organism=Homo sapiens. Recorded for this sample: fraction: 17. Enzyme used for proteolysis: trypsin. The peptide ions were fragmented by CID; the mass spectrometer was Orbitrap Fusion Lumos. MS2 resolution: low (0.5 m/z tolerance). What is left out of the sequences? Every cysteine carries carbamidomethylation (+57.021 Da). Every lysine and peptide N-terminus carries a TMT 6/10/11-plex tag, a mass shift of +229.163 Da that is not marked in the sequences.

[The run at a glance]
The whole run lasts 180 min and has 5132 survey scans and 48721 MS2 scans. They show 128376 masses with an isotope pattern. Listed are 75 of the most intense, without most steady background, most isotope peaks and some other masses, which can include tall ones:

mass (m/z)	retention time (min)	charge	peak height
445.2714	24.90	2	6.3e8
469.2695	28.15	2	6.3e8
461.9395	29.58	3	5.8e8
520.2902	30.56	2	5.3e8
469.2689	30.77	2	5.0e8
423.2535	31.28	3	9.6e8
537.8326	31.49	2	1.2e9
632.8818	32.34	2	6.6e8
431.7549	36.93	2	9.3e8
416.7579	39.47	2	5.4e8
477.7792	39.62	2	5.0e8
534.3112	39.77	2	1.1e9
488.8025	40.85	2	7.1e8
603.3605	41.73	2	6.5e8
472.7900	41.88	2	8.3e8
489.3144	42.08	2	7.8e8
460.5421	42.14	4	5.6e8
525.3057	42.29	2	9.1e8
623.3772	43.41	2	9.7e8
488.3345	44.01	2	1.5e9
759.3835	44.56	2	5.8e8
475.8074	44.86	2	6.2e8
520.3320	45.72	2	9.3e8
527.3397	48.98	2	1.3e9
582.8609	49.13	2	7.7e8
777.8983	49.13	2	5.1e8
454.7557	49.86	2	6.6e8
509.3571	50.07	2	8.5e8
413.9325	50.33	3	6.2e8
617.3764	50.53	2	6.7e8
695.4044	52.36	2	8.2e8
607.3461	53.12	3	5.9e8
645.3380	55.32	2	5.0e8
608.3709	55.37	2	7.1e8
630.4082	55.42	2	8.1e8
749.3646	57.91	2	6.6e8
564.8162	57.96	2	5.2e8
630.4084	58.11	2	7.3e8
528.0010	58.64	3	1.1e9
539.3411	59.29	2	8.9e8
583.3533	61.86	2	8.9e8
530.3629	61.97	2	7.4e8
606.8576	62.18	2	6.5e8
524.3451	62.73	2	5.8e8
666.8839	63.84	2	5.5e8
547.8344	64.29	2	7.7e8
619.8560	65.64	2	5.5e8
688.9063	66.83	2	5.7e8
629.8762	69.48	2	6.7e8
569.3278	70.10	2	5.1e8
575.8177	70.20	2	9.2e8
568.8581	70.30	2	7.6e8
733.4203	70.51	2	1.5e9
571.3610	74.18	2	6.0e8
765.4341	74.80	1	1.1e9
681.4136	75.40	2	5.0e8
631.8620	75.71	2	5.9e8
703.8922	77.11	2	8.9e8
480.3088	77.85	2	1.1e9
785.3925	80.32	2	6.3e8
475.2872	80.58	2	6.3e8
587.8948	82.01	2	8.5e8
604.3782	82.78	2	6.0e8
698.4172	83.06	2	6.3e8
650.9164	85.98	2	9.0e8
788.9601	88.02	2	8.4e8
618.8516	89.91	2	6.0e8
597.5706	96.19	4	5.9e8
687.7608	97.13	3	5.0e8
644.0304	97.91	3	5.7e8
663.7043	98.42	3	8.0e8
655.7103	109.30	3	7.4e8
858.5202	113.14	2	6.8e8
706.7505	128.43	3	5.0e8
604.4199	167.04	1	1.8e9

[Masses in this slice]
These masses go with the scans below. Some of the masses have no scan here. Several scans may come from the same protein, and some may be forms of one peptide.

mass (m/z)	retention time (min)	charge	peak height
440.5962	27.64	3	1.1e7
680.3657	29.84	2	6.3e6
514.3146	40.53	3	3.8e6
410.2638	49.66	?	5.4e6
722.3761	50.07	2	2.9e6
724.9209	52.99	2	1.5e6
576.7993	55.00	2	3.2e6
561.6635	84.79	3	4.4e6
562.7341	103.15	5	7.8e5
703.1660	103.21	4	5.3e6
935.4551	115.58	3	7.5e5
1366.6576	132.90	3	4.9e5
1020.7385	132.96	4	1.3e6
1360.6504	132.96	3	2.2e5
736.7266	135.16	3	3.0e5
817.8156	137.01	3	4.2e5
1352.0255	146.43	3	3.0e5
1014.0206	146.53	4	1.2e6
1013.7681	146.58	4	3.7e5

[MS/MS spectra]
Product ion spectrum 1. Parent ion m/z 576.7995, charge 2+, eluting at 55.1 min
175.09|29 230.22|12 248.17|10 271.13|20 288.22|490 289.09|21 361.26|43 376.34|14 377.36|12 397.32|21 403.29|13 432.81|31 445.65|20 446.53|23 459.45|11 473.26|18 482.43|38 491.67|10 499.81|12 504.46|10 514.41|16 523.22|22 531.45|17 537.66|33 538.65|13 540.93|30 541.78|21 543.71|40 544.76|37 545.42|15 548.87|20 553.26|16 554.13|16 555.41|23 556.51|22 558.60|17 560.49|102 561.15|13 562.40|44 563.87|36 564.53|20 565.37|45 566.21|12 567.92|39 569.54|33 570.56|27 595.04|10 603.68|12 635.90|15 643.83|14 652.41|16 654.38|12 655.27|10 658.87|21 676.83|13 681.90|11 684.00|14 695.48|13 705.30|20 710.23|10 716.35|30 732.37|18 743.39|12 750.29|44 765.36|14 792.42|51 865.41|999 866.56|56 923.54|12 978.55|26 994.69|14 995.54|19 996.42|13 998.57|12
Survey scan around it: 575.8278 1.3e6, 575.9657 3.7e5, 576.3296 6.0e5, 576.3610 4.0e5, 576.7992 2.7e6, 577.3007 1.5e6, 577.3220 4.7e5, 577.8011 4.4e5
Possible identities:
1. MPYEDIR, 0.90
Fragment matches: y1 175.09, y2-NH3 271.13, y2 288.22, b1 361.26, p-H2O++ 567.92, b4 750.29, y6 792.42, b5 865.41, b5 M+1 866.56, b6 978.55

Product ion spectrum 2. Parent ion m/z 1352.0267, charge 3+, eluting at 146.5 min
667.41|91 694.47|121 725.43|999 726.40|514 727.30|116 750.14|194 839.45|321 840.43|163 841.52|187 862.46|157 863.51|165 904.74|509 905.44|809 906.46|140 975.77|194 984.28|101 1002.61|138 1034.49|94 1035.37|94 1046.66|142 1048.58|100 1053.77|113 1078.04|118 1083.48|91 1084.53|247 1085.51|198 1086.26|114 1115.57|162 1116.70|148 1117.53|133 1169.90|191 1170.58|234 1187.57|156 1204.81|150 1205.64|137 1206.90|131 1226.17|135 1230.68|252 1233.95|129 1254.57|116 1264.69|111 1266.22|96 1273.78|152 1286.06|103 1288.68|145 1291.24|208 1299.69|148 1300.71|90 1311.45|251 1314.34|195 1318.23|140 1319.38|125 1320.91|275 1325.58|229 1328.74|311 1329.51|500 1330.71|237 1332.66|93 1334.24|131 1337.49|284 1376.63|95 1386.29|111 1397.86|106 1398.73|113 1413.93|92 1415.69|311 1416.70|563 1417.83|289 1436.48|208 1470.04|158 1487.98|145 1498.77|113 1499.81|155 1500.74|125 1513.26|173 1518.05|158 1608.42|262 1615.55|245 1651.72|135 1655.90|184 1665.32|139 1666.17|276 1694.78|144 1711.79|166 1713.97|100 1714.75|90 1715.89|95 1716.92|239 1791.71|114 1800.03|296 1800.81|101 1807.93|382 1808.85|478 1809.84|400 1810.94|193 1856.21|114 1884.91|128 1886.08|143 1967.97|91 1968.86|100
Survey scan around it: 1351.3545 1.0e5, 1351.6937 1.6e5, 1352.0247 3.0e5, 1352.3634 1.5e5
Possible identities:
1. LLPNGDYLNVSPSDAVTTGTPPDFFSAALHPGGEPLR with an M+2 precursor, 0.95
2. LLPNGDYLN[+0.9840]VSPSDAVTTGTPPDFFSAALHPGGEPLR with an M+1 precursor, 0.05
Fragment matches for the first candidate: b4 667.41, y7 725.43, y7 M+1 726.40, b6 839.45, b6 M+1 840.43, y8 862.46, y17++ 904.74, b7 1002.61, y20++ 1034.49, y10 1046.66, y21++ 1084.53, b8 1115.57, y23++ 1169.90, y12-NH3 1187.57, b10 1328.74, b11-NH3 1398.73, b11 or b25-H2O++ 1415.69, y14 1498.77, y17 1807.93, y17 M+1 1808.85, b16 1884.91, b16 M+1 1886.08

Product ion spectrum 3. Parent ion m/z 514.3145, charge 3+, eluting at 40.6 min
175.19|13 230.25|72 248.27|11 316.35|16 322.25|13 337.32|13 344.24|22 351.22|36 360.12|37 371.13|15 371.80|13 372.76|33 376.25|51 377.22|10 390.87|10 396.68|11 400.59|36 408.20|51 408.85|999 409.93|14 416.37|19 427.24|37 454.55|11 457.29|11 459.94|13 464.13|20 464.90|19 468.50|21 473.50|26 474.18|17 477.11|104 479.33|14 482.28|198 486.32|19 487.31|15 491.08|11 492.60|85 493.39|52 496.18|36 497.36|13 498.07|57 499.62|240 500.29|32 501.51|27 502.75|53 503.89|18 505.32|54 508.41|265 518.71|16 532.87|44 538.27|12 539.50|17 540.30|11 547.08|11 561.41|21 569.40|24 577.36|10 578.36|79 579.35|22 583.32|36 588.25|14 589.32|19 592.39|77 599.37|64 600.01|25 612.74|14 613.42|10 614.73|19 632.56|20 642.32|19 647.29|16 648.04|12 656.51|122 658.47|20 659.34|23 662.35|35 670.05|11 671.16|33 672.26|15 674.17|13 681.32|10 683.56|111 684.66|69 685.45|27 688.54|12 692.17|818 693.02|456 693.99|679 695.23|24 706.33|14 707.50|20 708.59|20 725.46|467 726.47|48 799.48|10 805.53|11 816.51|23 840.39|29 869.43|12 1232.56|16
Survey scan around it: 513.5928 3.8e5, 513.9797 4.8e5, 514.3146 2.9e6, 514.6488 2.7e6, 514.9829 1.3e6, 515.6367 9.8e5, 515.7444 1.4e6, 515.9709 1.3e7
Possible identities:
1. NKDFTTK, 0.99
Fragment matches: b1 344.24, b2++ 351.22, y1 376.25, y1 M+1 377.22, b3++ 408.85, y2 477.11, b4++ 482.28, p-H2O+++ 508.41, b5++ 532.87, y3-NH3 561.41, y3 578.36, y3 M+1 579.35, b6++ 583.32, y6++ 599.37, b2-H2O 683.56, y4 725.46, y4 M+1 726.47, b3 816.51, y5 840.39

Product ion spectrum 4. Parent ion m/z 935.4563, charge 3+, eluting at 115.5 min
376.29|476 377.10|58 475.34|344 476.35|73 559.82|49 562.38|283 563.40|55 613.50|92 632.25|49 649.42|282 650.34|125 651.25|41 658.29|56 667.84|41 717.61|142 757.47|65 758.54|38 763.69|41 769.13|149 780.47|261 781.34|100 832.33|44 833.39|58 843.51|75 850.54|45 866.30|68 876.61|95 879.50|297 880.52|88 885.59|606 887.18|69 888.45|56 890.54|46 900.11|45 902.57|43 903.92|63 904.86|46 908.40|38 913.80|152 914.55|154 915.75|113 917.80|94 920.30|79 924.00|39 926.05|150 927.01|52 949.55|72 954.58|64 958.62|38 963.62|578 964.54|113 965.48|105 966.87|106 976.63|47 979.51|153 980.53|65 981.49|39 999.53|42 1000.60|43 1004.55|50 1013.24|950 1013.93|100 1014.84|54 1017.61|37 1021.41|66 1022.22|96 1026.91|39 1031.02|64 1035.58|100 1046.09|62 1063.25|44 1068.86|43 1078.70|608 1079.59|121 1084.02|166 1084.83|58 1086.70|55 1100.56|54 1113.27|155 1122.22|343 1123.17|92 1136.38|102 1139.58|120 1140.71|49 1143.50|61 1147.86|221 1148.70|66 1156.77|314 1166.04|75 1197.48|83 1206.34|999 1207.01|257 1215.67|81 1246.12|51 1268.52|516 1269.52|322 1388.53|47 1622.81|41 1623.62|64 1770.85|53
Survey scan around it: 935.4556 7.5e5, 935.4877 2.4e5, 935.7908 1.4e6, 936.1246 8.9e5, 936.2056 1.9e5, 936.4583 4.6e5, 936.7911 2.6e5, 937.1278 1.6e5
Possible identities:
1. NEYDDLCEPEQFGVVMSSVK, 0.99
Fragment matches: y1 376.29, y1 M+1 377.10, y2 475.34, y2 M+1 476.35, y3 562.38, y3 M+1 563.40, y4 649.42, y4 M+1 650.34, y12++ 769.13, y5 780.47, y5 M+1 781.34, y13++ 833.39, b5 866.30, b12-H2O++ 876.61, y6 879.50, y6 M+1 880.52, b12++ 885.59, b13++ or y14++ 913.80, b14++ 963.62, b6 979.51, b6 M+1 980.53, b15++ 1013.24, y8-H2O 1017.61, y8 1035.58, b16++ 1078.70, b17-H2O++ 1113.27, b17++ 1122.22, b7 1139.58, b7 M+1 1140.71, b18-H2O++ 1156.77, b19-H2O++ 1206.34, b8 1268.52, b8 M+1 1269.52, b11 1622.81

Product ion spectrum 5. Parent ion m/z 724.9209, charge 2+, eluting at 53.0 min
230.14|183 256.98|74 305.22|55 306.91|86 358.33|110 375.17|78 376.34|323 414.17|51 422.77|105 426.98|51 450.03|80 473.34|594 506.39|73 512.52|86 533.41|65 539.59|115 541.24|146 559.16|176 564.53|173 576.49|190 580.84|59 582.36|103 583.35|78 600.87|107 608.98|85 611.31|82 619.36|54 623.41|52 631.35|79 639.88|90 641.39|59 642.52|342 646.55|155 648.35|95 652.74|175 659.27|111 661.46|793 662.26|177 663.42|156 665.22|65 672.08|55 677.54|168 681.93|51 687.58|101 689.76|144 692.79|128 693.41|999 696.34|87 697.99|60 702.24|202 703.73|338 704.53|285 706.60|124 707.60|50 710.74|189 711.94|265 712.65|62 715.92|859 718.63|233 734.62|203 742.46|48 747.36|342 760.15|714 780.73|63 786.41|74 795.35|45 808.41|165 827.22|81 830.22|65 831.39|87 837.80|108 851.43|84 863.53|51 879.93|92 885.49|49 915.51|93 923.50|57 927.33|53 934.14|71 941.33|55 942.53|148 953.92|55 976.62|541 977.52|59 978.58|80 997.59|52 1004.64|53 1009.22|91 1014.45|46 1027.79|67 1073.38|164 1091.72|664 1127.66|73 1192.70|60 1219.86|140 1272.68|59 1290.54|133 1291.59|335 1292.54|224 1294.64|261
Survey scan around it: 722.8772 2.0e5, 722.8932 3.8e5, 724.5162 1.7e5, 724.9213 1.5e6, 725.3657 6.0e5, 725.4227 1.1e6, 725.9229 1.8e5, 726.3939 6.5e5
Possible identities:
1. QDIEASSLK, 0.99
Fragment matches: b1 358.33, y1 376.34, b2 473.34, y3 576.49, p-H2O++ 715.92, y5 734.62, b5 786.41, y6 863.53, b7-H2O 942.53, y7 976.62, y7 M+1 977.52, y8 1091.72

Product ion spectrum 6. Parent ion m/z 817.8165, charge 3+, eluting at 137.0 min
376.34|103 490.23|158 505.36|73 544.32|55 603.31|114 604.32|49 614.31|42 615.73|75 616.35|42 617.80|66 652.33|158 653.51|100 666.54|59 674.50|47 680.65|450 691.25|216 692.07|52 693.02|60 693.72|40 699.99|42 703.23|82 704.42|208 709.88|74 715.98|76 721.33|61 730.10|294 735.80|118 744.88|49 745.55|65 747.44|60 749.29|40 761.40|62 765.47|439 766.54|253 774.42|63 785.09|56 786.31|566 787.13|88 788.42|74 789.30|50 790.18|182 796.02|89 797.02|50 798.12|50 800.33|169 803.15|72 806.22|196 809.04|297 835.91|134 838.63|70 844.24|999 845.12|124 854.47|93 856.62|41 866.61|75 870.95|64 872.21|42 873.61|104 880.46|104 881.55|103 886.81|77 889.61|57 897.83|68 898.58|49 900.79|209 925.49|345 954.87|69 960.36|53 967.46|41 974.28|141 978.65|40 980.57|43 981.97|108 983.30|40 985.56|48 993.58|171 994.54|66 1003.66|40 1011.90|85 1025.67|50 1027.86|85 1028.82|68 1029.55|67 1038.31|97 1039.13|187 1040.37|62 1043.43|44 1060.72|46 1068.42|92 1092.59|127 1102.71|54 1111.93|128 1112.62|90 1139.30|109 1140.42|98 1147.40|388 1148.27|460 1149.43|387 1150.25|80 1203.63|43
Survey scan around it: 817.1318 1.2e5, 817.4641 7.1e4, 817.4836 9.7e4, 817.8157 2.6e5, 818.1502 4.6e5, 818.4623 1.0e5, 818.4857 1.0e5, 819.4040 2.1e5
Possible identities:
1. SLNLSEKEVLDLFEK, 0.99
Fragment matches: y1 376.34, y2 505.36, b3 544.32, y3 652.33, b8++ 680.65, b9++ 730.10, y4-H2O 747.44, y4 765.47, y4 M+1 766.54, b10++ 786.31, y9++ 790.18, b11++ 844.24, y10++ 854.47, b6 873.61, y5 880.46, b12++ 900.79, b13++ 974.28, y6 993.58, y6 M+1 994.54, y13++ 1011.90, y14++ 1068.42, y7 1092.59

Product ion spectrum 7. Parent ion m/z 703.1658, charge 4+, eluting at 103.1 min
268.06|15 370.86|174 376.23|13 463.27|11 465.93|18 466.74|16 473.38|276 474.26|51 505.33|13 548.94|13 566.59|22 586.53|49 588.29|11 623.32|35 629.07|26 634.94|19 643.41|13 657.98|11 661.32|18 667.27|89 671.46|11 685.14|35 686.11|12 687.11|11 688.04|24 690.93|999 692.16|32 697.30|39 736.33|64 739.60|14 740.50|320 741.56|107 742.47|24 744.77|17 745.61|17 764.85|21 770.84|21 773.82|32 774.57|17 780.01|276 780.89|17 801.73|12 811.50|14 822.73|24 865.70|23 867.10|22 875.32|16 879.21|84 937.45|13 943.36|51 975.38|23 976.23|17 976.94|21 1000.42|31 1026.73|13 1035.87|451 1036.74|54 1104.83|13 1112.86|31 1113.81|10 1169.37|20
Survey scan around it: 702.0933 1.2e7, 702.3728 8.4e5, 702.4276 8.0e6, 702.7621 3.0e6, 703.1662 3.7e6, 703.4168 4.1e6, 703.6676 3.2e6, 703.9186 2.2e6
Possible identities:
1. EKIGPIATPDYIQNAPGLPK, 0.99
Fragment matches: y5++ 370.86, y2 473.38, y2 M+1 474.26, y3 586.53, y5 740.50, y5 M+1 741.56, b12++ 879.21, b13++ 943.36, b14++ 1000.42, b15++ 1035.87, b17++ 1112.86, b18++ 1169.37

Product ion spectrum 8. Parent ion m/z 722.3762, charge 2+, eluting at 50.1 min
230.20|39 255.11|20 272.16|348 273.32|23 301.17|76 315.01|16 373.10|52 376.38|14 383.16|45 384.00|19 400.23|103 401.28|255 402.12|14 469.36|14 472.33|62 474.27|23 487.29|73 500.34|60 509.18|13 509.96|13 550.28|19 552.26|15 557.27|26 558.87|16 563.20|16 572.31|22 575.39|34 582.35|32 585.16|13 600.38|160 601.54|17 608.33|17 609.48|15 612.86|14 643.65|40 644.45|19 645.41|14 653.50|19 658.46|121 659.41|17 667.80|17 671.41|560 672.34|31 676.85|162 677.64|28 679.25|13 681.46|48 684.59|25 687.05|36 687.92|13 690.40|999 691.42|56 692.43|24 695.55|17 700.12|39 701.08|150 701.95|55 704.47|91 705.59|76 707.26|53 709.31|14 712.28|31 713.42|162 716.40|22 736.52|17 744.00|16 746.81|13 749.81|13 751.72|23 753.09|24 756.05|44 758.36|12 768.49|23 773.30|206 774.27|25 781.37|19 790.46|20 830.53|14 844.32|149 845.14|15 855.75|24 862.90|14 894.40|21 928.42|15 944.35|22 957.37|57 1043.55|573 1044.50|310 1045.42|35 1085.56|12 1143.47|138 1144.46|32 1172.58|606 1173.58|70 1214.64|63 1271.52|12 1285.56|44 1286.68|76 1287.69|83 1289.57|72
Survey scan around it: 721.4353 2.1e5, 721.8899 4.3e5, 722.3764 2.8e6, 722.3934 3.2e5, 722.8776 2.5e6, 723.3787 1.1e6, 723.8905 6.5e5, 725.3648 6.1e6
Possible identities:
1. AVSLAPCDEPR, 0.99
Fragment matches: y2-NH3 255.11, y2 272.16, b1 301.17, y3-H2O 383.16, b2 400.23, y3 401.28, y3 M+1 402.12, b3 487.29, b4-H2O 582.35, b4 600.38, b4 M+1 601.54, b5 671.41, b5 M+1 672.34, p-H2O++ 713.42, b6 768.49, y6 773.30, y6 M+1 774.27, y7 844.32, y7 M+1 845.14, y8 957.37, b8 1043.55, y9 1044.50, y9 M+1 1045.42, y10 1143.47, y10 M+1 1144.46, b9 1172.58, b9 M+1 1173.58

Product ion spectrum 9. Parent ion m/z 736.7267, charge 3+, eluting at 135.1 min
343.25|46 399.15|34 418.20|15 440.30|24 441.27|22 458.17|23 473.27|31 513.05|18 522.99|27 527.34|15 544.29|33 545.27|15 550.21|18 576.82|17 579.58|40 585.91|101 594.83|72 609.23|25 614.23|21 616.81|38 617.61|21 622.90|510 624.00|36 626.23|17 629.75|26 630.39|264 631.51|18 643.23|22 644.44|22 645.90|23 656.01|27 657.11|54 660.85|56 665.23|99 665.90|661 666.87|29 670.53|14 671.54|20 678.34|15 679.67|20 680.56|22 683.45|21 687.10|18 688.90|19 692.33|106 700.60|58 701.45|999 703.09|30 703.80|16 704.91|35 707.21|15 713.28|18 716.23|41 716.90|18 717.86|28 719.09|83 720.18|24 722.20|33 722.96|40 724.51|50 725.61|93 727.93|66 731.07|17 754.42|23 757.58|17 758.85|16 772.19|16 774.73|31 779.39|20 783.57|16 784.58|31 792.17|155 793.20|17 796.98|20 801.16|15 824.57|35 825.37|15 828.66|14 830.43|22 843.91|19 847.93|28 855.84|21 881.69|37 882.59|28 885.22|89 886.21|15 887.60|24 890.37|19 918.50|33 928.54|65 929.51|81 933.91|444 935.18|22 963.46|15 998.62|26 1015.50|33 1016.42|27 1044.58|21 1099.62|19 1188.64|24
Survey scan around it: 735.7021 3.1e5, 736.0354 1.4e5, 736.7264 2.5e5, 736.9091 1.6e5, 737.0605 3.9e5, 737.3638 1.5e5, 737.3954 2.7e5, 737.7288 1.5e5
Possible identities: no confident match

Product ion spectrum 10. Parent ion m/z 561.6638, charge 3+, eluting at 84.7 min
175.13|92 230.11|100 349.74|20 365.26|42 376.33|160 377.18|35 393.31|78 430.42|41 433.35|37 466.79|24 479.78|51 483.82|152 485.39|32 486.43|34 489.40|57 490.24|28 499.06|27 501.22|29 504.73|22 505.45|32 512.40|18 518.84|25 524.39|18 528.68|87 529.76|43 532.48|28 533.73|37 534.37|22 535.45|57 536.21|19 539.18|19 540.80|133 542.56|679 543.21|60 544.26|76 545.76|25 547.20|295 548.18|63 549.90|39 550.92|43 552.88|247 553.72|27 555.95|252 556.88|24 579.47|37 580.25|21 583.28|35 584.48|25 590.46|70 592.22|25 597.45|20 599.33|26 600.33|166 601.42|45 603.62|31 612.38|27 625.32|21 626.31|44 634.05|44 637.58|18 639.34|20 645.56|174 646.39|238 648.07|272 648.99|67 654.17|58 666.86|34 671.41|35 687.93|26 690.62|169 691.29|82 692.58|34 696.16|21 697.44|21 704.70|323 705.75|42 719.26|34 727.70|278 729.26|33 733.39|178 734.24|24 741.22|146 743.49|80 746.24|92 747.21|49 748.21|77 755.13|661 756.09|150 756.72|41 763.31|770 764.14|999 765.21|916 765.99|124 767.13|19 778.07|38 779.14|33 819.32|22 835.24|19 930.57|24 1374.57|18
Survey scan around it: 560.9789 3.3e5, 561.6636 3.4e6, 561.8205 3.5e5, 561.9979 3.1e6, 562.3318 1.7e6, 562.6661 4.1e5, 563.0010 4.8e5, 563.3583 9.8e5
Possible identities:
1. YWFKPNITR, 0.99
Fragment matches: y1 175.13, a1 365.26, b1 393.31, b4++ 542.56, y7++ 552.88, p-H2O+++ 555.95, b2 579.47, y5 600.33, y5 M+1 601.42, b6++ 648.07, b7++ 704.70, b8++ 755.13

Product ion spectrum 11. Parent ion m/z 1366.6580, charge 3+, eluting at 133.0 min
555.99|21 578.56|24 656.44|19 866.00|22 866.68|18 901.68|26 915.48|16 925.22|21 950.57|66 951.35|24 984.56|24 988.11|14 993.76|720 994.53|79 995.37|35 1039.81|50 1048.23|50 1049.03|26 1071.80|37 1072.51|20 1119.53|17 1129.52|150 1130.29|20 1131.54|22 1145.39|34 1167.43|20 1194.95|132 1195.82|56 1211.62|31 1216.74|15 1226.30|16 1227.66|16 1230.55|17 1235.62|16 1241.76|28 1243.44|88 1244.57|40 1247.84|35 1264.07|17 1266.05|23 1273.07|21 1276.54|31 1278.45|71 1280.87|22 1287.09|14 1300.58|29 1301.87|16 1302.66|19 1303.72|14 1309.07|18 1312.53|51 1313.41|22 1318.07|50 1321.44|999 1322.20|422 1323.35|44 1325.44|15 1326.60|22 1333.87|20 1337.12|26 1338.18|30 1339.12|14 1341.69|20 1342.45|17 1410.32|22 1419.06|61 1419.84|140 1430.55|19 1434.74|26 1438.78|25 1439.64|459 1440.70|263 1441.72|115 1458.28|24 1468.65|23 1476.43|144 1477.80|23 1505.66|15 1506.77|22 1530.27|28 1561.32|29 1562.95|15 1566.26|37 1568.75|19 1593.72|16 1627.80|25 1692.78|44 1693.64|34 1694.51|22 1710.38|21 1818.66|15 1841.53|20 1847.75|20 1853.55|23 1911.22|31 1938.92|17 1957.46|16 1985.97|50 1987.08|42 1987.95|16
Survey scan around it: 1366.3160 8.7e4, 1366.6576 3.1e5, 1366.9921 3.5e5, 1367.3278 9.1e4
Possible identities:
1. CWSSDTYNPVPGVM[+15.9949]DGVPSANNYQGGFGTTLMAK with an M+2 precursor, 0.45
Fragment matches: y14++ 866.00, y7 950.57, y17++ 993.76, b7 1129.52, y10 1211.62, b8 1243.44, b8 M+1 1244.57, a9 1312.53, b10 1439.64, b10 M+1 1440.70, b12 1593.72, b13 1692.78, b13 M+1 1693.64, y17 1985.97, y17 M+1 1987.08

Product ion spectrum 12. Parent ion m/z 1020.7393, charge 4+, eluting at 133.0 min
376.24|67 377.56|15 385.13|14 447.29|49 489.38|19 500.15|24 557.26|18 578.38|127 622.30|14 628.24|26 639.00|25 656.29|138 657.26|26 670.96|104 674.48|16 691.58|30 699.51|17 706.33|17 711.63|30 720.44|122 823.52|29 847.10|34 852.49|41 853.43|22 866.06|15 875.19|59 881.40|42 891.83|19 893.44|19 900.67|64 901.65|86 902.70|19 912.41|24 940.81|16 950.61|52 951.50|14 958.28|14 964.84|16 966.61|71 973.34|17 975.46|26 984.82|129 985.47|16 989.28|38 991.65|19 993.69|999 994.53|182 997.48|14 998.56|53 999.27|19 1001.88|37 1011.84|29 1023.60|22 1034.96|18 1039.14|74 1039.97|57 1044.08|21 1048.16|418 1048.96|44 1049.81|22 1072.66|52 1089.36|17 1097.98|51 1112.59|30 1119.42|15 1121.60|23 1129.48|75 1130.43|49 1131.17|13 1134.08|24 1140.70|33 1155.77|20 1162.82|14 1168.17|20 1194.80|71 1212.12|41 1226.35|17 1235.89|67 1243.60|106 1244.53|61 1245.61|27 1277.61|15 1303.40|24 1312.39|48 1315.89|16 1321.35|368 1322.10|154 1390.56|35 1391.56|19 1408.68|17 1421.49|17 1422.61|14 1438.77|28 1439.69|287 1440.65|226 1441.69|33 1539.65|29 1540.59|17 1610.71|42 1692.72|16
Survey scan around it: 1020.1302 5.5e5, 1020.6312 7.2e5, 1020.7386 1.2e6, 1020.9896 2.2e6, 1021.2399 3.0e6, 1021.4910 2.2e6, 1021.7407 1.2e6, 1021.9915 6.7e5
Possible identities:
1. CWSSDTYNPVPGVMDGVPSANNYQGGFGTTLMAK, 0.99
Fragment matches: y1 376.24, y3 578.38, y4 691.58, b10++ 720.44, y15++ 901.65, y7 950.61, y7 M+1 951.50, y17-H2O++ 984.82, y17++ 993.69, b17-H2O++ 1039.14, b17++ 1048.16, b7 1129.48, b7 M+1 1130.43, b8 1243.60, b8 M+1 1244.53, y24++ 1321.35, b10 1439.69, b10 M+1 1440.65

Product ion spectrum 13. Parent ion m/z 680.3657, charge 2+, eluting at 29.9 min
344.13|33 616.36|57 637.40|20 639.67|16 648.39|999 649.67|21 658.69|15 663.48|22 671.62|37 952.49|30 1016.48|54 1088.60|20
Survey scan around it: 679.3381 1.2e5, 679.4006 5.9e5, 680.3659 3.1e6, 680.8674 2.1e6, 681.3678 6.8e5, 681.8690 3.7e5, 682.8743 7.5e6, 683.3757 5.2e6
Possible identities:
1. NPTLTM[+15.9949]GQPR, 0.60
Fragment matches: b1 344.13, b4-H2O 637.40, p-H2O++ 671.62, y9 1016.48, b8 1088.60

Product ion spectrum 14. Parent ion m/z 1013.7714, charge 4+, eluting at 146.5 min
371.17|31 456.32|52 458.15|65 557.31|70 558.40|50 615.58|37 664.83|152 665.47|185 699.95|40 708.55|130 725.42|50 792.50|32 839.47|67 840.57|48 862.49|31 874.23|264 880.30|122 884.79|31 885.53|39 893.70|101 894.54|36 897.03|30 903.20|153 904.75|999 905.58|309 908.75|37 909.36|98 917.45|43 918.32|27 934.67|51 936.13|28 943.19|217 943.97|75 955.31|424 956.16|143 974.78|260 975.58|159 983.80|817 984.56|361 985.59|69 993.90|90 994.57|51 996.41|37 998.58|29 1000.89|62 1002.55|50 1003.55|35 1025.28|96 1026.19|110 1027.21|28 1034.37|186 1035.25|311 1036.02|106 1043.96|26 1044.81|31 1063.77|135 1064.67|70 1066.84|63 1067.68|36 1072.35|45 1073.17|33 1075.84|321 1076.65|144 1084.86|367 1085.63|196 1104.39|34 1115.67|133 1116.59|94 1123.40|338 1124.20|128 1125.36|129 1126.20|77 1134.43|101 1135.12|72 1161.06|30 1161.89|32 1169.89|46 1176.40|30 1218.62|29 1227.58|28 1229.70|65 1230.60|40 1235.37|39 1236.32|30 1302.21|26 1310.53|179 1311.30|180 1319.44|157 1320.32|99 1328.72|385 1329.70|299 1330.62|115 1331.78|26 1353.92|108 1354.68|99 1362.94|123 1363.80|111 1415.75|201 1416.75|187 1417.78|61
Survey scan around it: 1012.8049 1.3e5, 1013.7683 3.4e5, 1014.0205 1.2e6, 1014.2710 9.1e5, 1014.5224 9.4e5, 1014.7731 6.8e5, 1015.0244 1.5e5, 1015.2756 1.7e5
Possible identities:
1. LLPNGDYLNVSPSDAVTTGTPPDFFSAALHPGGEPLR, 0.99
Fragment matches: b2 456.32, y7 725.42, b6 839.47, y8 862.49, b15++ 893.70, y17++ 904.75, b16++ 943.19, y18++ 955.31, y19++ 983.80, b7 1002.55, b7 M+1 1003.55, y20++ 1034.37, b18-H2O++ 1035.25, b19-H2O++ 1063.77, y21++ 1084.86, b8 1115.67, b8 M+1 1116.59, b20++ 1123.40, y22++ 1134.43, b9 1229.70, b9 M+1 1230.60, y26++ 1319.44, b10 1328.72, b10 M+1 1329.70, y27++ 1362.94, b11 1415.75, b11 M+1 1416.75

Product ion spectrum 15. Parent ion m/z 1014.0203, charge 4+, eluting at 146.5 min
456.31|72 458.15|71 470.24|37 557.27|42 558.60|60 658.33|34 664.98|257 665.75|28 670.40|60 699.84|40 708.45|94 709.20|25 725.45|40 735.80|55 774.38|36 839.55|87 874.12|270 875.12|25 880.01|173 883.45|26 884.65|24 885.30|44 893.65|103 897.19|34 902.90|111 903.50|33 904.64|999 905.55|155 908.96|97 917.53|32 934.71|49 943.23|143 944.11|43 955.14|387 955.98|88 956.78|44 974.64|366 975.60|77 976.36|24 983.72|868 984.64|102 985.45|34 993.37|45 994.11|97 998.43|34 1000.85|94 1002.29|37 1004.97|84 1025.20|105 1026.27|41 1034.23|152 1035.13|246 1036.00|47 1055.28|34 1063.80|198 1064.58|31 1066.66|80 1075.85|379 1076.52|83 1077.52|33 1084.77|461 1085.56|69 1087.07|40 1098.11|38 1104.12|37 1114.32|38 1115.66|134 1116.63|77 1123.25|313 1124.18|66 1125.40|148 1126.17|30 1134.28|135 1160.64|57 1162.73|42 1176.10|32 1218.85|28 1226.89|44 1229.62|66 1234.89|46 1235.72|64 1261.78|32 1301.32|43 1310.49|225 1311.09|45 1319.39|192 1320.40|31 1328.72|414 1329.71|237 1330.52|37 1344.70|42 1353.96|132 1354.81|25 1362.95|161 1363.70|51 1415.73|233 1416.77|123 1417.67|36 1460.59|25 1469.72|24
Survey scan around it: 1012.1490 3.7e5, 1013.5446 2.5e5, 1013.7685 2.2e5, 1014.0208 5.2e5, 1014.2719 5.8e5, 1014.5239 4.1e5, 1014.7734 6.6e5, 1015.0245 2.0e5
Possible identities:
1. LLPNGDYLNVSPSDAVTTGTPPDFFSAALHPGGEPLR with an M+1 precursor, 0.90
Fragment matches: b2 456.31, b10++ 664.98, y7-NH3 or b11++ 708.45, y7 725.45, b6 839.55, y26+++ 880.01, b15++ 893.65, y17++ 904.64, y27+++ 908.96, b16++ 943.23, y18++ 955.14, y19-H2O++ or a7 974.64, y19++ 983.72, y20-H2O++ 1025.20, y20++ 1034.23, b18-H2O++ 1035.13, b19-H2O++ 1063.80, y21++ 1084.77, b8 1115.66, b8 M+1 1116.63, b20++ 1123.25, y22++ 1134.28, b9 1229.62, y26++ 1319.39, b10 1328.72, b10 M+1 1329.71, y27++ 1362.95, b11 1415.73, b11 M+1 1416.77

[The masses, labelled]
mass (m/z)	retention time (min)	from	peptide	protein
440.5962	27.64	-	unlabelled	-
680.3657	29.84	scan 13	NPTLTM[+15.9949]GQPR (uncertain)	TNS4, if the peptide is right
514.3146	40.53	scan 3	NKDFTTK	DIAPH2
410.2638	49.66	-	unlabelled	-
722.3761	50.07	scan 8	AVSLAPCDEPR	TNS4
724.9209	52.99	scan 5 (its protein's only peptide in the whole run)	QDIEASSLK	ZUP1 (rests on one peptide)
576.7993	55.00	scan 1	MPYEDIR	DIAPH2
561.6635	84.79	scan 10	YWFKPNITR	TNS4
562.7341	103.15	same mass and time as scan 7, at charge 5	EKIGPIATPDYIQNAPGLPK	ACSS2
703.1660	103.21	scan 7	EKIGPIATPDYIQNAPGLPK	ACSS2
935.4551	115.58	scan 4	NEYDDLCEPEQFGVVMSSVK	DIAPH2
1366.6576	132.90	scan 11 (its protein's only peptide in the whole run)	CWSSDTYNPVPGVM[+15.9949]DGVPSANNYQGGFGTTLMAK with an M+2 precursor (only a guess)	HIBADH, if the peptide is right (rests on one peptide)
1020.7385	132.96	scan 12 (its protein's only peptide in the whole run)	CWSSDTYNPVPGVMDGVPSANNYQGGFGTTLMAK	HIBADH (rests on one peptide)
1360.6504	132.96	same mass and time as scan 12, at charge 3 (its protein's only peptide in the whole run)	CWSSDTYNPVPGVMDGVPSANNYQGGFGTTLMAK	HIBADH (rests on one peptide)
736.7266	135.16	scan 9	unlabelled	-
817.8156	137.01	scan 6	SLNLSEKEVLDLFEK	DIAPH2
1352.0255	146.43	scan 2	LLPNGDYLNVSPSDAVTTGTPPDFFSAALHPGGEPLR with an M+2 precursor	IRS2
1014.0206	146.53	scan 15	LLPNGDYLNVSPSDAVTTGTPPDFFSAALHPGGEPLR with an M+1 precursor	IRS2
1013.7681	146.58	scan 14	LLPNGDYLNVSPSDAVTTGTPPDFFSAALHPGGEPLR	IRS2

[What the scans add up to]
- Scans 1, 3, 4 and 6: 4 peptides of Protein diaphanous homolog 2 (DIAPH2, O60879). These scans cover residues 98-112, 129-135, 726-732 and 769-788 of its 1101 residues.
- Scans 8 and 10: 2 peptides of Tensin-4 (TNS4, Q8IZW8). These scans cover residues 15-25 and 448-456 of its 715 residues. Scan 13 may belong here too.